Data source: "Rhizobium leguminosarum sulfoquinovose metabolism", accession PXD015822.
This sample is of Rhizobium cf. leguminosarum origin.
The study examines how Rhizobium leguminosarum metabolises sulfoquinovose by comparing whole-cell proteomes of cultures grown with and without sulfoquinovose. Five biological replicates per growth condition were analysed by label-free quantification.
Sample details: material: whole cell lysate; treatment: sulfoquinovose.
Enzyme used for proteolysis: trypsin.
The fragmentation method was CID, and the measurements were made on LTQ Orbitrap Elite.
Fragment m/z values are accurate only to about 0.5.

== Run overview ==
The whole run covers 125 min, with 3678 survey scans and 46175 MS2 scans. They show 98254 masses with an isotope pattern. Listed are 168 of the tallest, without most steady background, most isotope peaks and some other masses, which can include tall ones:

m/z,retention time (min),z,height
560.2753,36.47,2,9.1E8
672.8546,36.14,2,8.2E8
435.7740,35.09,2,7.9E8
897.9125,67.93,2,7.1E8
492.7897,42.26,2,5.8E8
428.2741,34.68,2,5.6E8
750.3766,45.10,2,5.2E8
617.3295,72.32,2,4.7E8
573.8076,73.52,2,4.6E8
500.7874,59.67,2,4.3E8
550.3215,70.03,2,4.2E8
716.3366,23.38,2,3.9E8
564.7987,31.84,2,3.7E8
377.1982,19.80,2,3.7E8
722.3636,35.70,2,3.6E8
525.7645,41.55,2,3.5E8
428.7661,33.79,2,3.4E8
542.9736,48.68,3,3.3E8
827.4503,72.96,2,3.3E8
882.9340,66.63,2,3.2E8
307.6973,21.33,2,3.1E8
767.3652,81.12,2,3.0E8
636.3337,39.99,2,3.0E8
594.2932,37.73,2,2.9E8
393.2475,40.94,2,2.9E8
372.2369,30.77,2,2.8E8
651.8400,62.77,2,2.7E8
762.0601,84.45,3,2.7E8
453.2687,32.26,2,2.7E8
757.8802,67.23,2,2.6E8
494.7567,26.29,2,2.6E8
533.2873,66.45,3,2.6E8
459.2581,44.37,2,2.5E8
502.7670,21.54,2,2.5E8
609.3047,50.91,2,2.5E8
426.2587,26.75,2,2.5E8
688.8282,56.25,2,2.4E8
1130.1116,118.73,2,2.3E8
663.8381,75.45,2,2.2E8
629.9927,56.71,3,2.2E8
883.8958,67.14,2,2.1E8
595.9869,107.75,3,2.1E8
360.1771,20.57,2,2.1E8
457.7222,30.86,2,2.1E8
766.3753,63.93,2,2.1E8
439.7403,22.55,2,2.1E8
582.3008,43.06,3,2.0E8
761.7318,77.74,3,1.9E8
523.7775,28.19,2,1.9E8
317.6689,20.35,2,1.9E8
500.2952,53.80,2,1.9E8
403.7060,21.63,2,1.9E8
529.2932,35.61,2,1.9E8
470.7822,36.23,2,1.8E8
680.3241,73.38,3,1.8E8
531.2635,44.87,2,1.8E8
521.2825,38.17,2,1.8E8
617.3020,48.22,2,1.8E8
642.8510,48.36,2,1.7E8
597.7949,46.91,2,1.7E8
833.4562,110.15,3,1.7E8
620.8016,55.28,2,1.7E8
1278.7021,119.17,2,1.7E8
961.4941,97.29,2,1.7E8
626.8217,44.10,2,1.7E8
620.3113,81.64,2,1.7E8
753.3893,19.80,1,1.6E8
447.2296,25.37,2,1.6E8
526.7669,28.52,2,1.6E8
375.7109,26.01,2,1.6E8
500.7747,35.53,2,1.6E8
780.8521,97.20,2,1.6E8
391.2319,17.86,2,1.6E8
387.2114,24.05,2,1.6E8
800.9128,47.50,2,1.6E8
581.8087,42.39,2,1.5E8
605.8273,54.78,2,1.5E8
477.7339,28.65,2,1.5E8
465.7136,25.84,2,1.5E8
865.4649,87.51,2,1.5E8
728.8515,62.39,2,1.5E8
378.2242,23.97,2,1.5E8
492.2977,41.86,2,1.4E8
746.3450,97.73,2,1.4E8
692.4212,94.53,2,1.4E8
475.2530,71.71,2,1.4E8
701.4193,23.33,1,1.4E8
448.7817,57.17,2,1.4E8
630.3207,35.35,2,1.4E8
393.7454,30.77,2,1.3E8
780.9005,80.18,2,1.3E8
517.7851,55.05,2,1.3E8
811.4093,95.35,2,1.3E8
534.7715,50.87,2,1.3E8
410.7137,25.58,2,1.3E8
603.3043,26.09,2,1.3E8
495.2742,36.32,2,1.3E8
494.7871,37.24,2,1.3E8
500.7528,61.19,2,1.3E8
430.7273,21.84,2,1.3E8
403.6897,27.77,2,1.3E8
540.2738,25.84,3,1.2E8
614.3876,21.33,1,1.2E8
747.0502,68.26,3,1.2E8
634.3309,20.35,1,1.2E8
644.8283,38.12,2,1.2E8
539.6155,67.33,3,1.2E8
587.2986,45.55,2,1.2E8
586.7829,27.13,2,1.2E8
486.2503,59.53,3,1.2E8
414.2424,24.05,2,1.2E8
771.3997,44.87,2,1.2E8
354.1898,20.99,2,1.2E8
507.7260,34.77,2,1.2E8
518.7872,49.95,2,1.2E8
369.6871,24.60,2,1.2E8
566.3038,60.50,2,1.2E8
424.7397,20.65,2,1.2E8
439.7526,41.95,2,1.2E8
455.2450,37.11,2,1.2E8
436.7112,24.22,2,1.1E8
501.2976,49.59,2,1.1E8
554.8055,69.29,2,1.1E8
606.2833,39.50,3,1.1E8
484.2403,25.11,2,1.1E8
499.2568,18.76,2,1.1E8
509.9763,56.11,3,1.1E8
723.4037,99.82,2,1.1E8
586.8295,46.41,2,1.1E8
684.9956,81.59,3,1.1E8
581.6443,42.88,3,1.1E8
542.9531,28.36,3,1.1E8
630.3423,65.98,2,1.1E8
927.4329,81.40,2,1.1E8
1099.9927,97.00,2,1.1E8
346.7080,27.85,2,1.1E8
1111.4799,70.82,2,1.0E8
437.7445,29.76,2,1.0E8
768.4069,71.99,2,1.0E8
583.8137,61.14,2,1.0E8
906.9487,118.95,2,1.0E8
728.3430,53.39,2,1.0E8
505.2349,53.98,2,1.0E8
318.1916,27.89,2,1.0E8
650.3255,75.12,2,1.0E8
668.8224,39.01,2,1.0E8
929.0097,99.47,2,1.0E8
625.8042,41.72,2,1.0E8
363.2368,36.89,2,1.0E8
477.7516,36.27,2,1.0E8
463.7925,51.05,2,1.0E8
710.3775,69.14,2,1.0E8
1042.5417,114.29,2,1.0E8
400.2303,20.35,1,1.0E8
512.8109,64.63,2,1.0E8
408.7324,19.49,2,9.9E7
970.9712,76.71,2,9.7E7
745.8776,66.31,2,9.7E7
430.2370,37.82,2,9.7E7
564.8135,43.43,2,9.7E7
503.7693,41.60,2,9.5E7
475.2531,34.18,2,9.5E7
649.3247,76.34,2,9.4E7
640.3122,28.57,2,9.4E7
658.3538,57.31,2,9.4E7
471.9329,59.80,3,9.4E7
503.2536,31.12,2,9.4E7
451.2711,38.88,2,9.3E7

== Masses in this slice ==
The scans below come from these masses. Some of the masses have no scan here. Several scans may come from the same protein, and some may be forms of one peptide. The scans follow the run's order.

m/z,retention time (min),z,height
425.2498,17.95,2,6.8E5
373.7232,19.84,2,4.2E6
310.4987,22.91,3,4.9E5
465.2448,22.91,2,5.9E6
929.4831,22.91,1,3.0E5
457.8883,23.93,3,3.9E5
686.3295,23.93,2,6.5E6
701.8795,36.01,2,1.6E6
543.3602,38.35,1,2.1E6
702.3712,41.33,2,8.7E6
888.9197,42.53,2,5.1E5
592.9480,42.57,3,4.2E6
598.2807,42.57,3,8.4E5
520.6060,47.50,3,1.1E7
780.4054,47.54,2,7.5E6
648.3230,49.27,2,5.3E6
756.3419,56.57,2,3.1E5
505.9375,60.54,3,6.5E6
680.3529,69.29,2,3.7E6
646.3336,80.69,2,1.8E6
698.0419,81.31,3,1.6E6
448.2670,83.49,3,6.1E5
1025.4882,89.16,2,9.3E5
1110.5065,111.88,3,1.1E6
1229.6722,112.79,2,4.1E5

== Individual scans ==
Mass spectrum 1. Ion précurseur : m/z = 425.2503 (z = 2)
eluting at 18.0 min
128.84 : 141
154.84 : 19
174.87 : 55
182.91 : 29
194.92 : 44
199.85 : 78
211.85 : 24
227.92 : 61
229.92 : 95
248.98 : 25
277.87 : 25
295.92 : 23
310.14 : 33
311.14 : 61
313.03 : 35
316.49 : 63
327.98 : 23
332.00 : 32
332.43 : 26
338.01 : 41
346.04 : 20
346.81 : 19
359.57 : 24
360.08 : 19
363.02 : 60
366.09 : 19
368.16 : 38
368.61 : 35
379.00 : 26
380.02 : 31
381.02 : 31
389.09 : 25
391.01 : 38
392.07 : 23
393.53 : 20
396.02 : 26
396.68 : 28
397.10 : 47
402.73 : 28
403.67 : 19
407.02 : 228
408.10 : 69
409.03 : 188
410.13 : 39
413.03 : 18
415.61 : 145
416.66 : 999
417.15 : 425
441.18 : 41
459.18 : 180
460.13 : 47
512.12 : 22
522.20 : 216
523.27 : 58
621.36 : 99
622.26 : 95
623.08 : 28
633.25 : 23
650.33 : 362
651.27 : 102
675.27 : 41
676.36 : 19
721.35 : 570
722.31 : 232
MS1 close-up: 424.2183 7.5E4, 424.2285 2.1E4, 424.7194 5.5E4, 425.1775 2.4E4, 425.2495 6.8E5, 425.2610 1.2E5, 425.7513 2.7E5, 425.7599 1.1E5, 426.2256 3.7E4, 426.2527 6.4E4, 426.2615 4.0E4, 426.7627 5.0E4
Assignments: {"y1": 174.87, "y2": 338.01, "y3": 409.03, "y4": 522.20, "y5": 650.33, "y6": 721.35, "b3": 327.98, "b4": 441.18, "b5": 512.12, "b6": 675.27, "y5-NH3": 633.25, "b2-NH3": 182.91, "b3-H2O": 310.14, "b3-NH3": 311.14, "precursor-NH3++": 417.15, "y3 isotope": 410.13, "y4 isotope": 523.27, "y5 isotope": 651.27, "b6 isotope": 676.36, "y6 isotope": 722.31}
Suggested sequence: KAQIAYR (confident, 99%)
From: Peptidylprolyl isomerase (HLI17_06545, A0A7Y2W4D2, Rhizobium laguerreae)

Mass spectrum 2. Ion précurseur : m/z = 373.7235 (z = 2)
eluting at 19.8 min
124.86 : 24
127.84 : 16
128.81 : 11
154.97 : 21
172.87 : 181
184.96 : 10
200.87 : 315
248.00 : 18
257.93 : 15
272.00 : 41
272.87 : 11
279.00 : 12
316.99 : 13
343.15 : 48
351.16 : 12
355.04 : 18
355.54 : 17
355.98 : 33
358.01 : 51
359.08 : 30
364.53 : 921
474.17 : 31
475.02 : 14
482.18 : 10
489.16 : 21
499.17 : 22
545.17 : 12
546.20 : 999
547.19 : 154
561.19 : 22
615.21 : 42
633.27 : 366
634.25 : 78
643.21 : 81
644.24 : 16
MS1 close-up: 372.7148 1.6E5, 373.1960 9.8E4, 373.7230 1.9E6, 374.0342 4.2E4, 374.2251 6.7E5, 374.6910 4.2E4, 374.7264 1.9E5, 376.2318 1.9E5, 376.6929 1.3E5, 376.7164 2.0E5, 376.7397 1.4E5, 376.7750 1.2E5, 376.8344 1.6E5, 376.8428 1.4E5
Assignments: {"y2": 248.00, "y4": 489.16, "y5": 546.20, "y6": 633.27, "b2": 200.87, "b5": 499.17, "y3-H2O": 358.01, "y6-H2O": 615.21, "a2": 172.87, "a4": 343.15, "precursor-H2O++": 364.53, "y5 isotope": 547.19, "y6 isotope": 634.25}
Suggested sequence: LSGIQTK (possible, 60%)
From: Fructose import permease protein FrcC (frcC, A0A2K9YX31, Rhizobium leguminosarum), if the peptide is right

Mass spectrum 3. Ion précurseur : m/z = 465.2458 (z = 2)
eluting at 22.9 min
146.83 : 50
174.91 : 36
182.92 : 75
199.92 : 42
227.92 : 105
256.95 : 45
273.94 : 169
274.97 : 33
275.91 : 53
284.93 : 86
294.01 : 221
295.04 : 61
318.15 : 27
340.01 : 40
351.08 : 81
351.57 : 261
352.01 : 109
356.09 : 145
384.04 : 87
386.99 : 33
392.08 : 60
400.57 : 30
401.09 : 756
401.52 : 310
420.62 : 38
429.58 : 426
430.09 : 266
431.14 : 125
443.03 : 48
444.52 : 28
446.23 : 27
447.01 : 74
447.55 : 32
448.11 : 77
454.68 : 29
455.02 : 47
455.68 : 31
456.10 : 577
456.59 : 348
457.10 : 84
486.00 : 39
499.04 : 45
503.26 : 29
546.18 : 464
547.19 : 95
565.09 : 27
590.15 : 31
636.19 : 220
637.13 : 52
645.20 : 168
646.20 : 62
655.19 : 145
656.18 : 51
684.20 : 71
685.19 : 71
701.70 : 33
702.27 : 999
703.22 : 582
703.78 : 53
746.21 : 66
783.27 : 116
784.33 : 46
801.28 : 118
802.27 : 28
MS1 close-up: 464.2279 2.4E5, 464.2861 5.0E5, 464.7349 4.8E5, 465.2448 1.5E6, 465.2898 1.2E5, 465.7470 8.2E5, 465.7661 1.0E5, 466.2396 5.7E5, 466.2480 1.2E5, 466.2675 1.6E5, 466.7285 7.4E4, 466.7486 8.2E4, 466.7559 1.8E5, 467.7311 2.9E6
Assignments: {"y2": 294.01, "y3": 431.14, "y4": 546.18, "y5": 645.20, "y6": 702.27, "y6++": 351.57, "y7": 801.28, "y7++": 401.09, "y8++": 429.58, "b3": 227.92, "b4": 284.93, "b5": 384.04, "b6": 499.04, "b7": 636.19, "b8": 783.27, "y6-H2O": 684.20, "y6-NH3": 685.19, "a3": 199.92, "a5": 356.09, "precursor-H2O++": 456.10, "y4 isotope": 547.19, "b7 isotope": 637.13, "y5 isotope": 646.20, "y6 isotope": 703.22, "y7 isotope": 802.27}
Suggested sequence: AGVGVDHFK (confident, 99%)
From: Peptidylprolyl isomerase (HLI17_06545, A0A7Y2W4D2, Rhizobium laguerreae)

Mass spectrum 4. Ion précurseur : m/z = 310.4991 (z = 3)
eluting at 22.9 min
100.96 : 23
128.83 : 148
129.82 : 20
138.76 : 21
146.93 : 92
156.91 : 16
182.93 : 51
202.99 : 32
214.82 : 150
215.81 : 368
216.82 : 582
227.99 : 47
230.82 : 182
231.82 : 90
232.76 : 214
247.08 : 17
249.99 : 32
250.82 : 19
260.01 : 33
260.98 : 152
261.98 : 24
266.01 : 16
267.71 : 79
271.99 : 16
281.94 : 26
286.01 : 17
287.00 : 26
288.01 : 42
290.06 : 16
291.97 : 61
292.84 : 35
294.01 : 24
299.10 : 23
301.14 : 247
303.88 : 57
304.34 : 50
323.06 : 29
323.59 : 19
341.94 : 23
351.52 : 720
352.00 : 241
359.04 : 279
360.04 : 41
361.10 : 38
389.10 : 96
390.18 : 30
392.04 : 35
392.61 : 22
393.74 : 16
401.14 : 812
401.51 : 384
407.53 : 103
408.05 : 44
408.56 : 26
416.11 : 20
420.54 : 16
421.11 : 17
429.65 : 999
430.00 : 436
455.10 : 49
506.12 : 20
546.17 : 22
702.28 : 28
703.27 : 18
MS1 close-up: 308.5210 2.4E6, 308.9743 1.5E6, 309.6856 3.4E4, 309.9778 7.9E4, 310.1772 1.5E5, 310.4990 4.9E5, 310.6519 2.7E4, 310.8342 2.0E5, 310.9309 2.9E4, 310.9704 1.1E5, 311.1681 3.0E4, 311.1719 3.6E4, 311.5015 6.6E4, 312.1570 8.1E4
Same neutral mass as scan 3, at another charge and at about the same time. The peaks in common include scan 3's b3, y4, y6, y6++, y7++ and y8++.
Assignments: {"y1": 146.93, "y4": 546.17, "y5+++": 215.81, "y6": 702.28, "y6++": 351.52, "y7++": 401.14, "y8++": 429.65, "b3": 227.99}
Suggested sequence: AGVGVDHFK (confident, 99%)
From: Peptidylprolyl isomerase (HLI17_06545, A0A7Y2W4D2, Rhizobium laguerreae)

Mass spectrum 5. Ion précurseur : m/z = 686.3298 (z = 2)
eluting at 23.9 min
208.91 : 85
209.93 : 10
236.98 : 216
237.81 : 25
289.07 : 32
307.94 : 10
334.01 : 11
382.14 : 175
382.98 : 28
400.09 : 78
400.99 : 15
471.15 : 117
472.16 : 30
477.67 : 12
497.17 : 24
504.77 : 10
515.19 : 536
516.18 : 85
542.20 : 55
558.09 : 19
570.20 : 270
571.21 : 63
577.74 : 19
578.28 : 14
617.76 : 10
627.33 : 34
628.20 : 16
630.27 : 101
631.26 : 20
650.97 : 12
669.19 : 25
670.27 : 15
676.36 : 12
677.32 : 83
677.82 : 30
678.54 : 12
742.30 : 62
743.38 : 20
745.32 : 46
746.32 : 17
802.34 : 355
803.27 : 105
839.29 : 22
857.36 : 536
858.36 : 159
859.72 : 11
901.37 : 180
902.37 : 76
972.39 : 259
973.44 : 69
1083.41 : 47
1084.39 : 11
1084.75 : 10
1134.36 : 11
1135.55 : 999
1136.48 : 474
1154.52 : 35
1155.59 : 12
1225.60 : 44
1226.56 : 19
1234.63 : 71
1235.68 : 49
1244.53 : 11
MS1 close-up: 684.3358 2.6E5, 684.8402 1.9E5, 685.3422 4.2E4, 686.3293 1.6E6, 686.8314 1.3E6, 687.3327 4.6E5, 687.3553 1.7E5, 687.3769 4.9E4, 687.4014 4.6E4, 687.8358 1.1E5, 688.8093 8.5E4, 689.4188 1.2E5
Assignments: {"y3": 289.07, "y5": 515.19, "y6": 630.27, "y7": 745.32, "y8": 802.34, "y9": 901.37, "y10": 972.39, "y11": 1135.55, "y12": 1234.63, "b2": 236.98, "b4": 471.15, "b5": 570.20, "b6": 627.33, "b7": 742.30, "b8": 857.36, "b10": 1083.41, "b11": 1154.52, "b12": 1225.60, "y5-H2O": 497.17, "b3-H2O": 382.14, "b8-H2O": 839.29, "precursor-H2O++": 677.32, "b3-H2O isotope": 382.98, "b4 isotope": 472.16, "y5 isotope": 516.18, "b5 isotope": 571.21, "b6 isotope": 628.20, "y6 isotope": 631.26, "b7 isotope": 743.38, "y7 isotope": 746.32, "y8 isotope": 803.27, "b8 isotope": 858.36, "y9 isotope": 902.37, "y10 isotope": 973.44, "b10 isotope": 1084.39, "y11 isotope": 1136.48, "b11 isotope": 1155.59, "b12 isotope": 1226.56, "y12 isotope": 1235.68}
Suggested sequence: HVYAVGDDPEAAK (confident, 99%)
From: Fructose import permease protein FrcC (frcC, A0A2K9YX31, Rhizobium leguminosarum)

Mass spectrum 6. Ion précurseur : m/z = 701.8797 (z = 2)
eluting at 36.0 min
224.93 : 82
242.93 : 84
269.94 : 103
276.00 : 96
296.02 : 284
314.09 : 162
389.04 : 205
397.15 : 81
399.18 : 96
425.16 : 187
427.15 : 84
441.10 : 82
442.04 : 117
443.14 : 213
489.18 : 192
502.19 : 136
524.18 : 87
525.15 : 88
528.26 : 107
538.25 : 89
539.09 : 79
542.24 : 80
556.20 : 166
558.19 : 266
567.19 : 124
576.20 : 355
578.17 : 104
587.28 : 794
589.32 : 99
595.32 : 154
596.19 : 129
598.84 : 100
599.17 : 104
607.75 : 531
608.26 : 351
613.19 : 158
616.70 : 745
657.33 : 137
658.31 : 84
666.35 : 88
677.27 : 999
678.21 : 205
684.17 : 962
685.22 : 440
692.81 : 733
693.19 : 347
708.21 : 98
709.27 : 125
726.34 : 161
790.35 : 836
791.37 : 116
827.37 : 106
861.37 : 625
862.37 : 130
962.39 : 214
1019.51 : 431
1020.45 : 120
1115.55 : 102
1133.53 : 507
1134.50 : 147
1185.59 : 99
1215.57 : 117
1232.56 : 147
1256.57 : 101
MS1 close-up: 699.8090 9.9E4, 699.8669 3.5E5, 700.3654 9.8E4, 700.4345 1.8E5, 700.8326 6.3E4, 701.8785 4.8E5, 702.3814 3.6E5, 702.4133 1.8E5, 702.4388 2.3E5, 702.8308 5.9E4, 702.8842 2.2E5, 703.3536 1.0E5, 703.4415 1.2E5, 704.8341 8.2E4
Assignments: {"y5": 489.18, "y6": 576.20, "y7": 677.27, "y8": 790.35, "y9": 861.37, "y10": 962.39, "y11": 1019.51, "y12": 1133.53, "y12++": 567.19, "y13": 1232.56, "y13++": 616.70, "y14++": 666.35, "b5": 441.10, "b6": 542.24, "b7": 613.19, "b8": 726.34, "b9": 827.37, "b13": 1185.59, "b14": 1256.57, "y13-NH3": 1215.57, "b6-H2O": 524.18, "b6-NH3": 525.15, "b7-H2O": 595.32, "b8-NH3": 709.27, "y6-H2O or y12-H2O++": 558.19, "precursor-H2O++": 692.81, "y7 isotope": 678.21, "y8 isotope": 791.37, "y9 isotope": 862.37, "y11 isotope": 1020.45, "y12 isotope": 1134.50}
Suggested sequence: AVVNGTAITSGDVAK (confident, 99%)
From: Peptidylprolyl isomerase (HLI17_06545, A0A7Y2W4D2, Rhizobium laguerreae)

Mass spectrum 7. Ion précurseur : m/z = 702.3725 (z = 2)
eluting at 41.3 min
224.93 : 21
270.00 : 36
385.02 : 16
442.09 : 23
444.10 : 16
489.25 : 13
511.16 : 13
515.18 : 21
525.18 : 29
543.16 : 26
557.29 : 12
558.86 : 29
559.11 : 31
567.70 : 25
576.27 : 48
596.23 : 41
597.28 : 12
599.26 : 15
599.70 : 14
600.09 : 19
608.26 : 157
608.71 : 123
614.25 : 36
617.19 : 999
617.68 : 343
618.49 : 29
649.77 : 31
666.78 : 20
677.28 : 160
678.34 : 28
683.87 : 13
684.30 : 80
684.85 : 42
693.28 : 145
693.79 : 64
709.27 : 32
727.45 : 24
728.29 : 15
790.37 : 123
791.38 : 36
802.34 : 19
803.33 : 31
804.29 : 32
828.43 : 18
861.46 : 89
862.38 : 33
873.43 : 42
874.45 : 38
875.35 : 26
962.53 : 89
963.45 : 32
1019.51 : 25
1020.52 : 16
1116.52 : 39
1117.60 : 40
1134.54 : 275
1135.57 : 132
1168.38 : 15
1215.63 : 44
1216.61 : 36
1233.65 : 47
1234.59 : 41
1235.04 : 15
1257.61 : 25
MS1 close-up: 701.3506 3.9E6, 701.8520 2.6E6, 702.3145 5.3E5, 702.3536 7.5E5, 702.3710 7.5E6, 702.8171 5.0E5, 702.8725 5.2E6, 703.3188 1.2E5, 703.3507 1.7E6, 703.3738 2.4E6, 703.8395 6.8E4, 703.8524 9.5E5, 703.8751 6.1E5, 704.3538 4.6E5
Relative to scan 6, the neutral mass is about 0.99 Da heavier. The peaks in common include that scan's y5, y6, y7, y8, y9, y10, y11 and y13++.
Assignments: {"y5": 489.25, "y6": 576.27, "y7": 677.28, "y8": 790.37, "y9": 861.46, "y10": 962.53, "y11": 1019.51, "y12": 1134.54, "y12++": 567.70, "y13": 1233.65, "y13++": 617.19, "b5": 442.09, "b6": 543.16, "b7": 614.25, "b8": 727.45, "b9": 828.43, "b14": 1257.61, "y12-H2O": 1116.52, "y12-NH3": 1117.60, "y13-H2O": 1215.63, "y13-H2O++": 608.26, "b6-H2O": 525.18, "b7-H2O": 596.23, "b8-H2O": 709.27, "a6": 515.18, "precursor-H2O++": 693.28, "y7 isotope": 678.34, "y8 isotope": 791.38, "y9 isotope": 862.38, "y10 isotope": 963.45, "y11 isotope": 1020.52, "y12 isotope": 1135.57, "y13 isotope": 1234.59}
Suggested sequence: AVVN[+0.9840]GTAITSGDVAK (confident, 98%)
From: Peptidylprolyl isomerase (HLI17_06545, A0A7Y2W4D2, Rhizobium laguerreae)

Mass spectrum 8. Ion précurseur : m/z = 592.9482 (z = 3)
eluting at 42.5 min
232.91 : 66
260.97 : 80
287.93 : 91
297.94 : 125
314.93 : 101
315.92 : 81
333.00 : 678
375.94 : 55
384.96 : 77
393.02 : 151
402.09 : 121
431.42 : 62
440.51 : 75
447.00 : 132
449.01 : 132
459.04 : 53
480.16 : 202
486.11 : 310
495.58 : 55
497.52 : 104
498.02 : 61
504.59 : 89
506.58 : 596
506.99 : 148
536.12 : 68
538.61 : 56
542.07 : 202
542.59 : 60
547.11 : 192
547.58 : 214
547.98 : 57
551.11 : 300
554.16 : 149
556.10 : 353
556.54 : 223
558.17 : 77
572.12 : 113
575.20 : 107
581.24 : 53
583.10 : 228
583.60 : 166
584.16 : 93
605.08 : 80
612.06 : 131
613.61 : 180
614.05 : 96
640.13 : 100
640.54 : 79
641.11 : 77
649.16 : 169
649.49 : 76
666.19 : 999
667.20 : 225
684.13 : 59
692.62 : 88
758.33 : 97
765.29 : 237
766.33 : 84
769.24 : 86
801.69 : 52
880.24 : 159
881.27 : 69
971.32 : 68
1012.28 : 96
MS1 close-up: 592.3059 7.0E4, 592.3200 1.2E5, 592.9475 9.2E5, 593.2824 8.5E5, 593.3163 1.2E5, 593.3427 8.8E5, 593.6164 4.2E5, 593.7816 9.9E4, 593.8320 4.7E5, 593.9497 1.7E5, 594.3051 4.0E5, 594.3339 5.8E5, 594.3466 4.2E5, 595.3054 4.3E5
Assignments: {"y3": 393.02, "y4": 480.16, "y5": 551.11, "y6": 666.19, "y7": 765.29, "y8": 880.24, "y9++": 504.59, "y11++": 612.06, "b5": 554.16, "b7": 769.24, "b8++": 449.01, "b9": 1012.28, "b9++": 506.58, "b10++": 556.10, "b11++": 613.61, "b13++": 692.62, "b15++": 801.69, "y9-H2O++": 495.58, "b5-H2O": 536.12, "b10-H2O++": 547.11, "b12-H2O++": 640.13, "b12++ or y6-NH3": 649.16, "y6 isotope": 667.20, "y8 isotope": 881.27}
Suggested sequence: VHMSVSQQDVDASFAR (confident, 99%)
From: Peptidylprolyl isomerase (HLI17_06545, A0A7Y2W4D2, Rhizobium laguerreae)

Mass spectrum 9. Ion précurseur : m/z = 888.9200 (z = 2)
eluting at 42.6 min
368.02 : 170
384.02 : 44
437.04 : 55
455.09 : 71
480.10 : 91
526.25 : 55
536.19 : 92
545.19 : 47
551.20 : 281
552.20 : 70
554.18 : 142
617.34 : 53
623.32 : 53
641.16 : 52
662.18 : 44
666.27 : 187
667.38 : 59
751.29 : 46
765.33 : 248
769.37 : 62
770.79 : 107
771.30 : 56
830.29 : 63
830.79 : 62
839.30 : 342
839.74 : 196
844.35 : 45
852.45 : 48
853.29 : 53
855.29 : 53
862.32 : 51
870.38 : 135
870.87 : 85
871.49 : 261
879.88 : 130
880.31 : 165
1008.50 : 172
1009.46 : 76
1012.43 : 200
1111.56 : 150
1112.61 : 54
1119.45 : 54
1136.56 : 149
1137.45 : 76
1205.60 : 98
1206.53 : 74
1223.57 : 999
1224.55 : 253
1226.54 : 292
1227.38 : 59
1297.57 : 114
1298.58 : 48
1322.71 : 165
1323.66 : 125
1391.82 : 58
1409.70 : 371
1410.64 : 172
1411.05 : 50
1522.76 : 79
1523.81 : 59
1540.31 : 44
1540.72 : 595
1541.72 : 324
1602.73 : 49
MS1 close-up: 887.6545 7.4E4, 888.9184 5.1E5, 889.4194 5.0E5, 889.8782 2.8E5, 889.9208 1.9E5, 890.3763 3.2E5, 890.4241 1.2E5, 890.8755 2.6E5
The same neutral mass as scan 8, at another charge and at about the same time. Shared peaks include that scan's b5, b7, b9, y4, y5, y6 and y7.
Assignments: {"y4": 480.10, "y5": 551.20, "y6": 666.27, "y7": 765.33, "y9": 1008.50, "y10": 1136.56, "y11": 1223.57, "y12": 1322.71, "y13": 1409.70, "y14": 1540.72, "y14++": 770.79, "y15++": 839.30, "b3": 368.02, "b4": 455.09, "b5": 554.18, "b6": 641.16, "b7": 769.37, "b9": 1012.43, "b10": 1111.56, "b11": 1226.54, "b12": 1297.57, "b15": 1602.73, "y8-H2O": 862.32, "y10-NH3": 1119.45, "y11-H2O": 1205.60, "y14-H2O": 1522.76, "b5-H2O": 536.19, "b6-H2O": 623.32, "b7-H2O": 751.29, "a5": 526.25, "precursor-H2O++": 879.88, "y5 isotope": 552.20, "y6 isotope": 667.38, "y9 isotope": 1009.46, "b10 isotope": 1112.61, "y10 isotope": 1137.45, "y11 isotope": 1224.55, "b11 isotope": 1227.38, "b12 isotope": 1298.58, "y12 isotope": 1323.66, "y13 isotope": 1410.64, "y14-H2O isotope": 1523.81, "y14 isotope": 1541.72}
Suggested sequence: VHMSVSQQDVDASFAR (confident, 99%)
From: Peptidylprolyl isomerase (HLI17_06545, A0A7Y2W4D2, Rhizobium laguerreae)

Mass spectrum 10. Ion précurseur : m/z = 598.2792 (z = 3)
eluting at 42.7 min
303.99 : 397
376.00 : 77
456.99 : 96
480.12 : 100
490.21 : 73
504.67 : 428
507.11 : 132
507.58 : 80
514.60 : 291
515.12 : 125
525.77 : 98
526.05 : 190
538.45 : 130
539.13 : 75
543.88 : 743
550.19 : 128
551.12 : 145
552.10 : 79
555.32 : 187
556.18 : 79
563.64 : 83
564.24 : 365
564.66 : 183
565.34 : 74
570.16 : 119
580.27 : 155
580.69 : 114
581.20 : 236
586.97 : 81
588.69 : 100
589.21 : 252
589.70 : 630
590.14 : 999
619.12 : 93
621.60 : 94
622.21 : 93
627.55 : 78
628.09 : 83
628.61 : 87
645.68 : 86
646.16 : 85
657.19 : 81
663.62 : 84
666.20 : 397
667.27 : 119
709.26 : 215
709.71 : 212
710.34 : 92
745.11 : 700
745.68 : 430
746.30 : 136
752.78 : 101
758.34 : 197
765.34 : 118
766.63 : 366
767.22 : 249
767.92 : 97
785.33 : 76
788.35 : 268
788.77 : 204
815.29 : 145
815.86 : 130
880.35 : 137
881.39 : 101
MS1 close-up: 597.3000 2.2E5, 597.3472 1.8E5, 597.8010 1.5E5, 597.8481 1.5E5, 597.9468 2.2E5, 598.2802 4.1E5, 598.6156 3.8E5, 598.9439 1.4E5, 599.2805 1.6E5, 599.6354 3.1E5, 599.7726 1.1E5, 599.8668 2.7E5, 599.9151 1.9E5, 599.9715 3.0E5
Against scan 9, the neutral mass is about 15.99 Da heavier. The peaks in common include that scan's y4, y5, y6 and y7. Moved by the same mass: scan 9's b5 to 570.16, b7 to 785.33.
Assignments: {"y4": 480.12, "y5": 551.12, "y6": 666.20, "y7": 765.34, "y8": 880.35, "y9++": 504.67, "b5": 570.16, "b7": 785.33, "b10++": 564.24, "b6 or b12++": 657.19, "y6 isotope": 667.27}
Suggested sequence: VHM[+15.9949]SVSQQDVDASFAR (confident, 99%)
From: Peptidylprolyl isomerase (HLI17_06545, A0A7Y2W4D2, Rhizobium laguerreae)

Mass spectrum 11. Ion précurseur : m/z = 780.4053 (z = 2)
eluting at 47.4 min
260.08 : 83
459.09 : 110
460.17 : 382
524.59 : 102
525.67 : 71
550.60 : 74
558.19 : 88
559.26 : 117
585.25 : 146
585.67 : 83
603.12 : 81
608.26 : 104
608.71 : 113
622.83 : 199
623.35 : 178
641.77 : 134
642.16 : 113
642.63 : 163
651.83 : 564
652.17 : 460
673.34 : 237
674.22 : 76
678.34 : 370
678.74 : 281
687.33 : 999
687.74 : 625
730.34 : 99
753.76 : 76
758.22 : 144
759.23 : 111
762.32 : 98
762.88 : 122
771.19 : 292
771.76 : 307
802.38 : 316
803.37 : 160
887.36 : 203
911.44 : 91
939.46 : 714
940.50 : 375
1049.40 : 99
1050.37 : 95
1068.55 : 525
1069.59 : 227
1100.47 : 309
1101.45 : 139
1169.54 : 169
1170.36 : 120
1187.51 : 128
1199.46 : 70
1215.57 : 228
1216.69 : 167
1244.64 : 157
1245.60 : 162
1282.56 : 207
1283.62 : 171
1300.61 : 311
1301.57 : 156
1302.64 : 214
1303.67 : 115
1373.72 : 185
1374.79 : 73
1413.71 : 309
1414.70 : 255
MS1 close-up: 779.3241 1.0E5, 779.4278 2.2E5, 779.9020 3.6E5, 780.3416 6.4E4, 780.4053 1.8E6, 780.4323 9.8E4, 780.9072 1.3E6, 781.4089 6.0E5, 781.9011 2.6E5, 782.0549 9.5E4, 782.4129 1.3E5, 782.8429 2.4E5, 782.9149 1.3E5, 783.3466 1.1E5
Assignments: {"y2": 260.08, "y4": 460.17, "y5": 559.26, "y6": 673.34, "y7": 802.38, "y8": 939.46, "y9": 1068.55, "y10": 1215.57, "y10++": 608.26, "y11": 1302.64, "y11++": 651.83, "y12": 1373.72, "y12++": 687.33, "b7": 758.22, "b8": 887.36, "b10": 1100.47, "b10++": 550.60, "b11": 1187.51, "b12": 1300.61, "b13": 1413.71, "b11-H2O": 1169.54, "b12-H2O": 1282.56, "a7": 730.34, "precursor-H2O++": 771.76, "y6 isotope": 674.22, "y7 isotope": 803.37, "y8 isotope": 940.50, "y9 isotope": 1069.59, "b10 isotope": 1101.45, "b11-H2O isotope": 1170.36, "y10 isotope": 1216.69, "b12-H2O isotope": 1283.62, "b12 isotope": 1301.57, "y11 isotope": 1303.67, "y12 isotope": 1374.79, "b13 isotope": 1414.70}
Suggested sequence: SVASFEHENVSLIK (confident, 99%)
From: Fructose import permease protein FrcC (frcC, A0A2K9YX31, Rhizobium leguminosarum)

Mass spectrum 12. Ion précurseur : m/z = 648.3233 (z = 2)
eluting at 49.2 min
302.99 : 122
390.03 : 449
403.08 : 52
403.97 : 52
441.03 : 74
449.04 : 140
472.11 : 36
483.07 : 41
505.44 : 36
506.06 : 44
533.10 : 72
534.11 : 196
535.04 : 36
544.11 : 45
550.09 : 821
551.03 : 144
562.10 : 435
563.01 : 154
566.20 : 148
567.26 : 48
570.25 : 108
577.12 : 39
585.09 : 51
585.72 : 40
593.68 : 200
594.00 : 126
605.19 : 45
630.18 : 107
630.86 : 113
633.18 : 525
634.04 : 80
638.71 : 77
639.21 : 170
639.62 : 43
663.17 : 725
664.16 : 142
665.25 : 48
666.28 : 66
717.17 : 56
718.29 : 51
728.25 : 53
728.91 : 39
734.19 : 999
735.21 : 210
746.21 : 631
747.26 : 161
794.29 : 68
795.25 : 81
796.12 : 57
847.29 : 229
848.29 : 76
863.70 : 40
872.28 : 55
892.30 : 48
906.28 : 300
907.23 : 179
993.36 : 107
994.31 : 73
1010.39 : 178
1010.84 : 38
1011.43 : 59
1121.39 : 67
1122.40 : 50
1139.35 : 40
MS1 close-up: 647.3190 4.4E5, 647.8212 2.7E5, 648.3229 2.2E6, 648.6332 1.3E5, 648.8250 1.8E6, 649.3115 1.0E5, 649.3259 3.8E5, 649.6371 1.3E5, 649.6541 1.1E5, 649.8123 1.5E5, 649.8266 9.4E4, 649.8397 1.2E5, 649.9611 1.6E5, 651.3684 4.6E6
Assignments: {"y2": 302.99, "y3": 390.03, "y4": 550.09, "y5": 663.17, "y6": 734.19, "y7": 847.29, "y8": 1010.39, "y9": 1139.35, "y9++": 570.25, "b4": 449.04, "b5": 562.10, "b6": 633.18, "b7": 746.21, "b8": 906.28, "b9": 993.36, "y4-NH3": 533.10, "y6-NH3": 717.17, "b5-H2O": 544.11, "b7-H2O": 728.25, "a5": 534.11, "a6": 605.19, "precursor-H2O++": 639.21, "y4 isotope": 551.03, "b5 isotope": 563.01, "b6 isotope": 634.04, "y5 isotope": 664.16, "y6 isotope": 735.21, "b7 isotope": 747.26, "y7 isotope": 848.29, "b8 isotope": 907.23, "b9 isotope": 994.31}
Suggested sequence: GVEYLAIC[+57.0215]SQR (confident, 99%)
From: Peptidylprolyl isomerase (HLI17_06545, A0A7Y2W4D2, Rhizobium laguerreae)

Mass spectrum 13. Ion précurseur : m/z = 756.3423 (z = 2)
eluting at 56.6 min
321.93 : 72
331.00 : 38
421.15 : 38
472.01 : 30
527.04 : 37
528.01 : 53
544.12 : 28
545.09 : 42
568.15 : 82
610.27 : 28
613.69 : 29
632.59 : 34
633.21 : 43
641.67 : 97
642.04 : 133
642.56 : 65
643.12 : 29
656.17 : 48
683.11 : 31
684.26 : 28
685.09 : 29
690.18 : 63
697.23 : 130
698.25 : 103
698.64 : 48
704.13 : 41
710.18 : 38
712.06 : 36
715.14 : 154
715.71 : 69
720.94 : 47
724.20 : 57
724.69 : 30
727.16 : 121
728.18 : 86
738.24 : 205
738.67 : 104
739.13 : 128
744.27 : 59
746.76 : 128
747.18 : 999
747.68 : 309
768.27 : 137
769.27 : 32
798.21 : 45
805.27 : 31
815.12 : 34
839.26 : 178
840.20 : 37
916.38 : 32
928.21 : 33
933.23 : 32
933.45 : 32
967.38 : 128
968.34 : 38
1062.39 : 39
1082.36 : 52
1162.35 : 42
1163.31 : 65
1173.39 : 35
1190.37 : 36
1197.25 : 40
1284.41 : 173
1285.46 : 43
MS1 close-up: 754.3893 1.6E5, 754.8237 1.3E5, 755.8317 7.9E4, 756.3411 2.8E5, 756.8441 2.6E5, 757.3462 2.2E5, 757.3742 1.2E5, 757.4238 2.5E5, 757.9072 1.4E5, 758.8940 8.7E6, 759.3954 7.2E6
Assignments: {"y3": 421.15, "y4": 568.15, "y5": 697.23, "y6": 768.27, "y7": 839.26, "y8": 967.38, "y9": 1082.36, "y11": 1284.41, "b5": 545.09, "b7": 744.27, "b8": 815.12, "b11": 1190.37, "b5-H2O": 527.04, "b5-NH3": 528.01, "b6-NH3": 656.17, "b7-NH3": 727.16, "b8-NH3": 798.21, "b11-NH3": 1173.39, "a11": 1162.35, "precursor-H2O++": 747.18, "y6 isotope": 769.27, "y7 isotope": 840.20, "y8 isotope": 968.34, "y11 isotope": 1285.46}
Suggested sequence: QVSDDQAAEM[+15.9949]VFR (confident, 99%)
From: Peptidylprolyl isomerase (HLI17_06545, A0A7Y2W4D2, Rhizobium laguerreae)

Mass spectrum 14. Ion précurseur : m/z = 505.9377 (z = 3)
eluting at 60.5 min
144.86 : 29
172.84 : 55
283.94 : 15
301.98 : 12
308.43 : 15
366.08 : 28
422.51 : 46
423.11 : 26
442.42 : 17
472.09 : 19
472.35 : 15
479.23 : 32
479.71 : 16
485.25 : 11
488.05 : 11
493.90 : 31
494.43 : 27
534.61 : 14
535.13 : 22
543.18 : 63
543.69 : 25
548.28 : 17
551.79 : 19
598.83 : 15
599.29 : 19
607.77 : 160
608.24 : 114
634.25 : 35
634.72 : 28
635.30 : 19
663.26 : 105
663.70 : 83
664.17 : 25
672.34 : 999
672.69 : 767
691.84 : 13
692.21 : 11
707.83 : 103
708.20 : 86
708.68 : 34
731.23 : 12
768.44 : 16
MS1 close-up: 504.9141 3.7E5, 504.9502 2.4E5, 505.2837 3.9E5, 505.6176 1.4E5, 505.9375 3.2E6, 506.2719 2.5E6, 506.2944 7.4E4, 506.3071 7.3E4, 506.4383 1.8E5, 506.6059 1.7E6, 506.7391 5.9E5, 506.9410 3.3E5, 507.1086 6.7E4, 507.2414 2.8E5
Assignments: {"y6++": 366.08, "y7++": 423.11, "y8++": 479.23, "y9++": 543.18, "y10++": 608.24, "y11++": 672.69, "y12++": 707.83, "y11-H2O++ or b12-NH3++": 663.26}
Suggested sequence: TAEEQLIDEALKR (confident, 99%)
From: Peptidylprolyl isomerase (HLI17_06545, A0A7Y2W4D2, Rhizobium laguerreae)

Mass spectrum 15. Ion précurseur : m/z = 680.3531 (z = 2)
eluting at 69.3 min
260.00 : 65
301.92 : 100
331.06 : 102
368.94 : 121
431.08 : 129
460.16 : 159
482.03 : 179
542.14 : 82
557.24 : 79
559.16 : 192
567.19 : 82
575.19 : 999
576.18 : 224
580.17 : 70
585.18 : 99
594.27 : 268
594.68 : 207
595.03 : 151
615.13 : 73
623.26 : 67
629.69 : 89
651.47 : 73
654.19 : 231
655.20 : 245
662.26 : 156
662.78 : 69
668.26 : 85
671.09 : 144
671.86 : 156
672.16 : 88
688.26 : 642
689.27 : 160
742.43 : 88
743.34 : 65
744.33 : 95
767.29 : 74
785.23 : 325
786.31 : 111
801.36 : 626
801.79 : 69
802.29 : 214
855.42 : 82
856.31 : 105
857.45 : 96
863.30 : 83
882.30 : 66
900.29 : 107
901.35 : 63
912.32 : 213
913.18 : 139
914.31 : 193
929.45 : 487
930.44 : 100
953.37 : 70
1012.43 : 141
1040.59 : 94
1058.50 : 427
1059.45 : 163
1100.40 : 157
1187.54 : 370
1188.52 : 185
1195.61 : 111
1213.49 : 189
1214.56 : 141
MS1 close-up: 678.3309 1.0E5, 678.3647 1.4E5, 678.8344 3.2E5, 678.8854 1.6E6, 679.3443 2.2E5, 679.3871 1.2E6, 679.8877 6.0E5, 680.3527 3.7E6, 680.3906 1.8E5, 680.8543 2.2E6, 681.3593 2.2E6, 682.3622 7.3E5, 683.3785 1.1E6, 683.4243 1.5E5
Assignments: {"y2": 260.00, "y3": 331.06, "y4": 460.16, "y5": 575.19, "y6": 688.26, "y7": 801.36, "y8": 929.45, "y9": 1058.50, "y10": 1187.54, "y10++": 594.27, "y11++": 629.69, "b3": 301.92, "b4": 431.08, "b5": 559.16, "b7": 785.23, "b8": 900.29, "b10": 1100.40, "b11": 1213.49, "y5-H2O": 557.24, "b5-NH3": 542.14, "b6-H2O": 654.19, "b6-NH3": 655.20, "b7-H2O": 767.29, "b8-H2O": 882.30, "b9-NH3": 1012.43, "y5 isotope": 576.18, "y6 isotope": 689.27, "b7 isotope": 786.31, "b8 isotope": 901.35, "y8 isotope": 930.44, "y9 isotope": 1059.45, "y10 isotope": 1188.52, "b11 isotope": 1214.56}
Suggested sequence: TAEEQLIDEALK (confident, 99%)
From: Peptidylprolyl isomerase (HLI17_06545, A0A7Y2W4D2, Rhizobium laguerreae)

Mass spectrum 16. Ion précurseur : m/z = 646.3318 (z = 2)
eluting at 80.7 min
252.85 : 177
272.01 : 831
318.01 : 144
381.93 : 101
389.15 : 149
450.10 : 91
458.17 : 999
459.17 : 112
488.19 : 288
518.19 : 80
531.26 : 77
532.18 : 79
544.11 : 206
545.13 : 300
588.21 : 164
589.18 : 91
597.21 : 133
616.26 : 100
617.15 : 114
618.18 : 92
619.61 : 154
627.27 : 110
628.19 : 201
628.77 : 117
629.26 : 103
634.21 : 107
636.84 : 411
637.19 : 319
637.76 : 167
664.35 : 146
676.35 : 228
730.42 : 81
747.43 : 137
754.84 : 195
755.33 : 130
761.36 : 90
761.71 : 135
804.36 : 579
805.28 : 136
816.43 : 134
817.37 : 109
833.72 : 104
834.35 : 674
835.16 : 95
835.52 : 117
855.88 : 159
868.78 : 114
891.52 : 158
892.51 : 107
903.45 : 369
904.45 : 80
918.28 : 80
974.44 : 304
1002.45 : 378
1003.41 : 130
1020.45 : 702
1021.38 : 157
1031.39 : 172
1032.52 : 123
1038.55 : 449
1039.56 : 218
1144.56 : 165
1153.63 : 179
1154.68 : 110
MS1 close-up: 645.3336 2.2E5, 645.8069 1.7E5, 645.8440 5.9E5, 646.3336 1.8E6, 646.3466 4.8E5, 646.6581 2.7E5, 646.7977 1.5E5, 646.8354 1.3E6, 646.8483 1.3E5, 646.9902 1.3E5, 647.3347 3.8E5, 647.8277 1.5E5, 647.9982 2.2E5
Assignments: {"y2": 272.01, "y3": 458.17, "y4": 545.13, "y5": 676.35, "y6": 804.36, "y7": 903.45, "y8": 974.44, "b3": 318.01, "b4": 389.15, "b5": 488.19, "b6": 616.26, "b7": 747.43, "b8": 834.35, "b9": 1020.45, "b8-H2O": 816.43, "b9-H2O": 1002.45, "precursor-H2O++": 636.84, "y3 isotope": 459.17, "y6 isotope": 805.28, "b8 isotope": 835.16, "y7 isotope": 904.45, "b9 isotope": 1021.38}
Suggested sequence: GFIAVQMSWPR (confident, 99%)
From: Peptidylprolyl isomerase (HLI17_06545, A0A7Y2W4D2, Rhizobium laguerreae)

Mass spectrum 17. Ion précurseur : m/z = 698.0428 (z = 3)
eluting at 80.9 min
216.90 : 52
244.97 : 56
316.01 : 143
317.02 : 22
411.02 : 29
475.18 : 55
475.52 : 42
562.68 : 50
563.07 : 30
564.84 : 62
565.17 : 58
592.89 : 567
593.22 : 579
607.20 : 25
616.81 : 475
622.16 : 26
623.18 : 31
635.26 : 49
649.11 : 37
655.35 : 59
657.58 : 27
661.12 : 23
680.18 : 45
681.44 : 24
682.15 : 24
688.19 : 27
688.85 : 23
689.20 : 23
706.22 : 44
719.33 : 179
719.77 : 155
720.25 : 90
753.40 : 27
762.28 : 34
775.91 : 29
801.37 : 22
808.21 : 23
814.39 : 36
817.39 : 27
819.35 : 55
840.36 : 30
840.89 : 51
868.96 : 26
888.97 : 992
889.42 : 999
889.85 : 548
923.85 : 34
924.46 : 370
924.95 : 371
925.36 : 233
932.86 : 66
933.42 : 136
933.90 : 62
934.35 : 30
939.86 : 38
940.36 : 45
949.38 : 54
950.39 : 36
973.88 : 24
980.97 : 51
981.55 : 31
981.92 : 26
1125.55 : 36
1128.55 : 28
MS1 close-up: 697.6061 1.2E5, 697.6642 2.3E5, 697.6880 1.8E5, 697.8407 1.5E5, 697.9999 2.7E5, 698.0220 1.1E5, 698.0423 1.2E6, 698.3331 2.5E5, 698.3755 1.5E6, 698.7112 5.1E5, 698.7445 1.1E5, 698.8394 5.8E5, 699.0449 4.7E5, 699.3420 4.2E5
Assignments: {"y7": 814.39, "y9": 1128.55, "y9++": 564.84, "y12++": 719.33, "y13++": 775.91, "y14++": 840.36, "y15++": 889.42, "y15+++": 593.22, "y16++": 924.95, "y16+++": 616.81, "y17++": 980.97, "b2": 244.97, "b3": 316.01, "b6": 655.35, "b12++": 688.19}
Suggested sequence: MLAPEIPPDWKPLVEQTK (confident, 99%)
From: Peptidylprolyl isomerase (HLI17_06545, A0A7Y2W4D2, Rhizobium laguerreae)

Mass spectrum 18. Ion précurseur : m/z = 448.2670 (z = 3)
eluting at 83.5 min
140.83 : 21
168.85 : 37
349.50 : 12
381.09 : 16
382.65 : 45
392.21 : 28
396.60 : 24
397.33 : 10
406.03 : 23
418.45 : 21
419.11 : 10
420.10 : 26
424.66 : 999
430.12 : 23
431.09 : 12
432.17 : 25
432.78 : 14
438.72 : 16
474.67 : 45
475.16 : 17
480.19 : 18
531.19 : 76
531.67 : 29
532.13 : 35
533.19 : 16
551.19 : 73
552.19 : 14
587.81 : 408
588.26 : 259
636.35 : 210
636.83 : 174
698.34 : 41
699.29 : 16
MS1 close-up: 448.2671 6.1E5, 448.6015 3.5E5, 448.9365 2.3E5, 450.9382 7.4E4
Assignments: {"y5": 551.19, "y6": 698.34, "y7++": 406.03, "y8++": 474.67, "y9++": 531.19, "y10++": 587.81, "y11++": 636.35, "y11+++": 424.66, "b2": 168.85, "b7++": 396.60, "b8++": 432.17, "y5 isotope": 552.19, "y6 isotope": 699.29}
Suggested sequence: APLLHLFAVSFK (confident, 99%)
From: Fructose import permease protein FrcC (frcC, A0A2K9YX31, Rhizobium leguminosarum)

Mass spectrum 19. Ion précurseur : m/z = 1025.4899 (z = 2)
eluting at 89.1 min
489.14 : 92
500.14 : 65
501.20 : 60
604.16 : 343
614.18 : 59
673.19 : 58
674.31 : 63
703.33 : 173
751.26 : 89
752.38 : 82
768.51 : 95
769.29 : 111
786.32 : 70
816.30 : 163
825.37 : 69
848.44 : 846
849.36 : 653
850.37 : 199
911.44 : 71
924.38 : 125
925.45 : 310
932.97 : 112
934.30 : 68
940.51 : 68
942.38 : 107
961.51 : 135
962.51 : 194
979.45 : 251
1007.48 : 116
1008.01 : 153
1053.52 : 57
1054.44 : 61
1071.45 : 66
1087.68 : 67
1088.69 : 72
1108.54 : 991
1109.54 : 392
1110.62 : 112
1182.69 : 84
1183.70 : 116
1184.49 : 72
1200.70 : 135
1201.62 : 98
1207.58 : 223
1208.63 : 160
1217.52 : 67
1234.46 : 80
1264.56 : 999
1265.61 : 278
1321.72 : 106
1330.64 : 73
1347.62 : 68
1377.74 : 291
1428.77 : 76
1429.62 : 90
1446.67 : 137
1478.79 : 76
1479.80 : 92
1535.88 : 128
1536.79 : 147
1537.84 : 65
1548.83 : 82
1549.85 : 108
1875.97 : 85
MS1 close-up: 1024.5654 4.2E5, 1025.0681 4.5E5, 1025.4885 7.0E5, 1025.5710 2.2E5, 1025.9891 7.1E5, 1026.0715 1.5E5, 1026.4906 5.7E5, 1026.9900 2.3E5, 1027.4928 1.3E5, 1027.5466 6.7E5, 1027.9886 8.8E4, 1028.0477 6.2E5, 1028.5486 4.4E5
Assignments: none
Suggested sequence: unknown

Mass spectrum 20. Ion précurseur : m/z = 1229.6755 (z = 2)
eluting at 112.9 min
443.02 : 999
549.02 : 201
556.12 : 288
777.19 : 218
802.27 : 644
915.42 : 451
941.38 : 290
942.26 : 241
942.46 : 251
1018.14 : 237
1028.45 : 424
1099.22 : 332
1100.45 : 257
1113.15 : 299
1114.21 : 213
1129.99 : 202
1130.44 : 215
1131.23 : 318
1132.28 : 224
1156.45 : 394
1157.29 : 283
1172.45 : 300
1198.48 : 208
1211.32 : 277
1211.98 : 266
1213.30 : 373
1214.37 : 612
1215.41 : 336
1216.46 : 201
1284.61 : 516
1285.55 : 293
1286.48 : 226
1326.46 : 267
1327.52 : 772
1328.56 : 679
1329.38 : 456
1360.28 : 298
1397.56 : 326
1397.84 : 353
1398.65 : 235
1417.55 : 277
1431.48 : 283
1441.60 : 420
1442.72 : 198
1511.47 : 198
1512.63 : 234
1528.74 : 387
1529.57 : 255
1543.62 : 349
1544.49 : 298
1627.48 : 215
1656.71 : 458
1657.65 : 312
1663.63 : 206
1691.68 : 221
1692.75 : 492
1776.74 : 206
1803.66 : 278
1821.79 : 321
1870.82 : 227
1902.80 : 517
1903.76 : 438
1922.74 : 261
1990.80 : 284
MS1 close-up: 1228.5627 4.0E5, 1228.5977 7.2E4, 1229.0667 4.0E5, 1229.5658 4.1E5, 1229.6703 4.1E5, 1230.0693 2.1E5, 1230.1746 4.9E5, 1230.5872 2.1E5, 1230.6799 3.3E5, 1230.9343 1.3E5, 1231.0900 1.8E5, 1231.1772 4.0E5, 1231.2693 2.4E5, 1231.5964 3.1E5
Assignments: {"y4": 443.02, "y5": 556.12, "y7": 802.27, "y8": 915.42, "y9": 1028.45, "y10": 1156.45, "y11": 1284.61, "y12": 1397.84, "y13": 1528.74, "y14": 1691.68, "b13": 1543.62, "b14": 1656.71, "b16": 1902.80, "y10 isotope": 1157.29, "y11 isotope": 1285.55, "y12 isotope": 1398.65, "y13 isotope": 1529.57, "b13 isotope": 1544.49, "b14 isotope": 1657.65, "b16 isotope": 1903.76}
Suggested sequence: [-17.0265]-QKPVTTEYMLQQIIFVIPQAK (confident, 99%)
From: Peptidylprolyl isomerase (HLI17_06545, A0A7Y2W4D2, Rhizobium laguerreae)

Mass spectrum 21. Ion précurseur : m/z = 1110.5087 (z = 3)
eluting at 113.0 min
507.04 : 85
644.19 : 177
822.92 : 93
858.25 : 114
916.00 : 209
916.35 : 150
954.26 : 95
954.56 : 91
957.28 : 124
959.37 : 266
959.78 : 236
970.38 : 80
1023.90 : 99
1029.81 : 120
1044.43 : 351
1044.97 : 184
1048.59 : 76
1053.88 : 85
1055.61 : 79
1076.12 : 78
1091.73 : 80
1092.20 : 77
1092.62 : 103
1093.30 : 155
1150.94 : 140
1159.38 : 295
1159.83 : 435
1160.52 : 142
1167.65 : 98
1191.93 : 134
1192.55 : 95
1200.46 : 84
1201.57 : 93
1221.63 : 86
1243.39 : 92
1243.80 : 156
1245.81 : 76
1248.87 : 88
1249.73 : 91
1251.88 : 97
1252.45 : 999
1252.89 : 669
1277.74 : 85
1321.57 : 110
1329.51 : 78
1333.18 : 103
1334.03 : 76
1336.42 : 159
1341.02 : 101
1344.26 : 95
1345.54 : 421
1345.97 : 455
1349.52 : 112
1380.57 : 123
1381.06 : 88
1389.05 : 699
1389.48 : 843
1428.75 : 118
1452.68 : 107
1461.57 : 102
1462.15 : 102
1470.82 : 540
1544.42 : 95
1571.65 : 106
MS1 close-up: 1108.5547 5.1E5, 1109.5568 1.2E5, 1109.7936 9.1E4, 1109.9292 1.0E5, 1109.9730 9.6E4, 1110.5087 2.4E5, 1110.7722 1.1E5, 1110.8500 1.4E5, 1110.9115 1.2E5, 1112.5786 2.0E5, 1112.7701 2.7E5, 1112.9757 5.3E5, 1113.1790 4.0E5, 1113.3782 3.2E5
Assignments: none
Suggested sequence: no confident match

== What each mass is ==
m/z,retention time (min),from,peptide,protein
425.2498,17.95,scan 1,KAQIAYR,Peptidylprolyl isomerase (A0A7Y2W4D2)
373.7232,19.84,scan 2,LSGIQTK (uncertain),"frcC, if the peptide is right"
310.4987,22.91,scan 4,AGVGVDHFK,Peptidylprolyl isomerase (A0A7Y2W4D2)
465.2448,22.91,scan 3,AGVGVDHFK,Peptidylprolyl isomerase (A0A7Y2W4D2)
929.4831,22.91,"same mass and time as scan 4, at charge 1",AGVGVDHFK,Peptidylprolyl isomerase (A0A7Y2W4D2)
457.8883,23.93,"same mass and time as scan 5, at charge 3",HVYAVGDDPEAAK,frcC
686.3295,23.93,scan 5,HVYAVGDDPEAAK,frcC
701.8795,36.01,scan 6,AVVNGTAITSGDVAK,Peptidylprolyl isomerase (A0A7Y2W4D2)
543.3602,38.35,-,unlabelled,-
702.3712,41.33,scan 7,AVVN[+0.9840]GTAITSGDVAK,Peptidylprolyl isomerase (A0A7Y2W4D2)
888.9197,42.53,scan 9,VHMSVSQQDVDASFAR,Peptidylprolyl isomerase (A0A7Y2W4D2)
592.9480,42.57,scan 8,VHMSVSQQDVDASFAR,Peptidylprolyl isomerase (A0A7Y2W4D2)
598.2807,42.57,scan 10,VHM[+15.9949]SVSQQDVDASFAR,Peptidylprolyl isomerase (A0A7Y2W4D2)
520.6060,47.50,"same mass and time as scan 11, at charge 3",SVASFEHENVSLIK,frcC
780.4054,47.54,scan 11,SVASFEHENVSLIK,frcC
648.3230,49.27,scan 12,GVEYLAIC[+57.0215]SQR,Peptidylprolyl isomerase (A0A7Y2W4D2)
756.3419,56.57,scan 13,QVSDDQAAEM[+15.9949]VFR,Peptidylprolyl isomerase (A0A7Y2W4D2)
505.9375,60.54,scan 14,TAEEQLIDEALKR,Peptidylprolyl isomerase (A0A7Y2W4D2)
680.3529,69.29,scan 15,TAEEQLIDEALK,Peptidylprolyl isomerase (A0A7Y2W4D2)
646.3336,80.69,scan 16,GFIAVQMSWPR,Peptidylprolyl isomerase (A0A7Y2W4D2)
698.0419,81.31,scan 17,MLAPEIPPDWKPLVEQTK,Peptidylprolyl isomerase (A0A7Y2W4D2)
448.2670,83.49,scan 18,APLLHLFAVSFK,frcC
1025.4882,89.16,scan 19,unlabelled,-
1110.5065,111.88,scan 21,unlabelled,-
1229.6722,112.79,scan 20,[-17.0265]-QKPVTTEYMLQQIIFVIPQAK,Peptidylprolyl isomerase (A0A7Y2W4D2)

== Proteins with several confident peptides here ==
- Scans 1, 3, 4, 6, 7, 8, 9, 10, 12, 13, 14, 15, 16, 17 and 20: 11 peptides of Peptidylprolyl isomerase (HLI17_06545, A0A7Y2W4D2, Rhizobium laguerreae). These scans cover residues 35-49, 65-77, 83-98, 117-136, 163-183, 226-243, 255-278 and 308-314 of its 314 residues.
- Scans 5, 11 and 18: 3 peptides of Fructose import permease protein FrcC (frcC, A0A2K9YX31, Rhizobium leguminosarum). These scans cover residues 17-30, 183-194 and 226-238 of its 354 residues. Scan 2 may belong here too.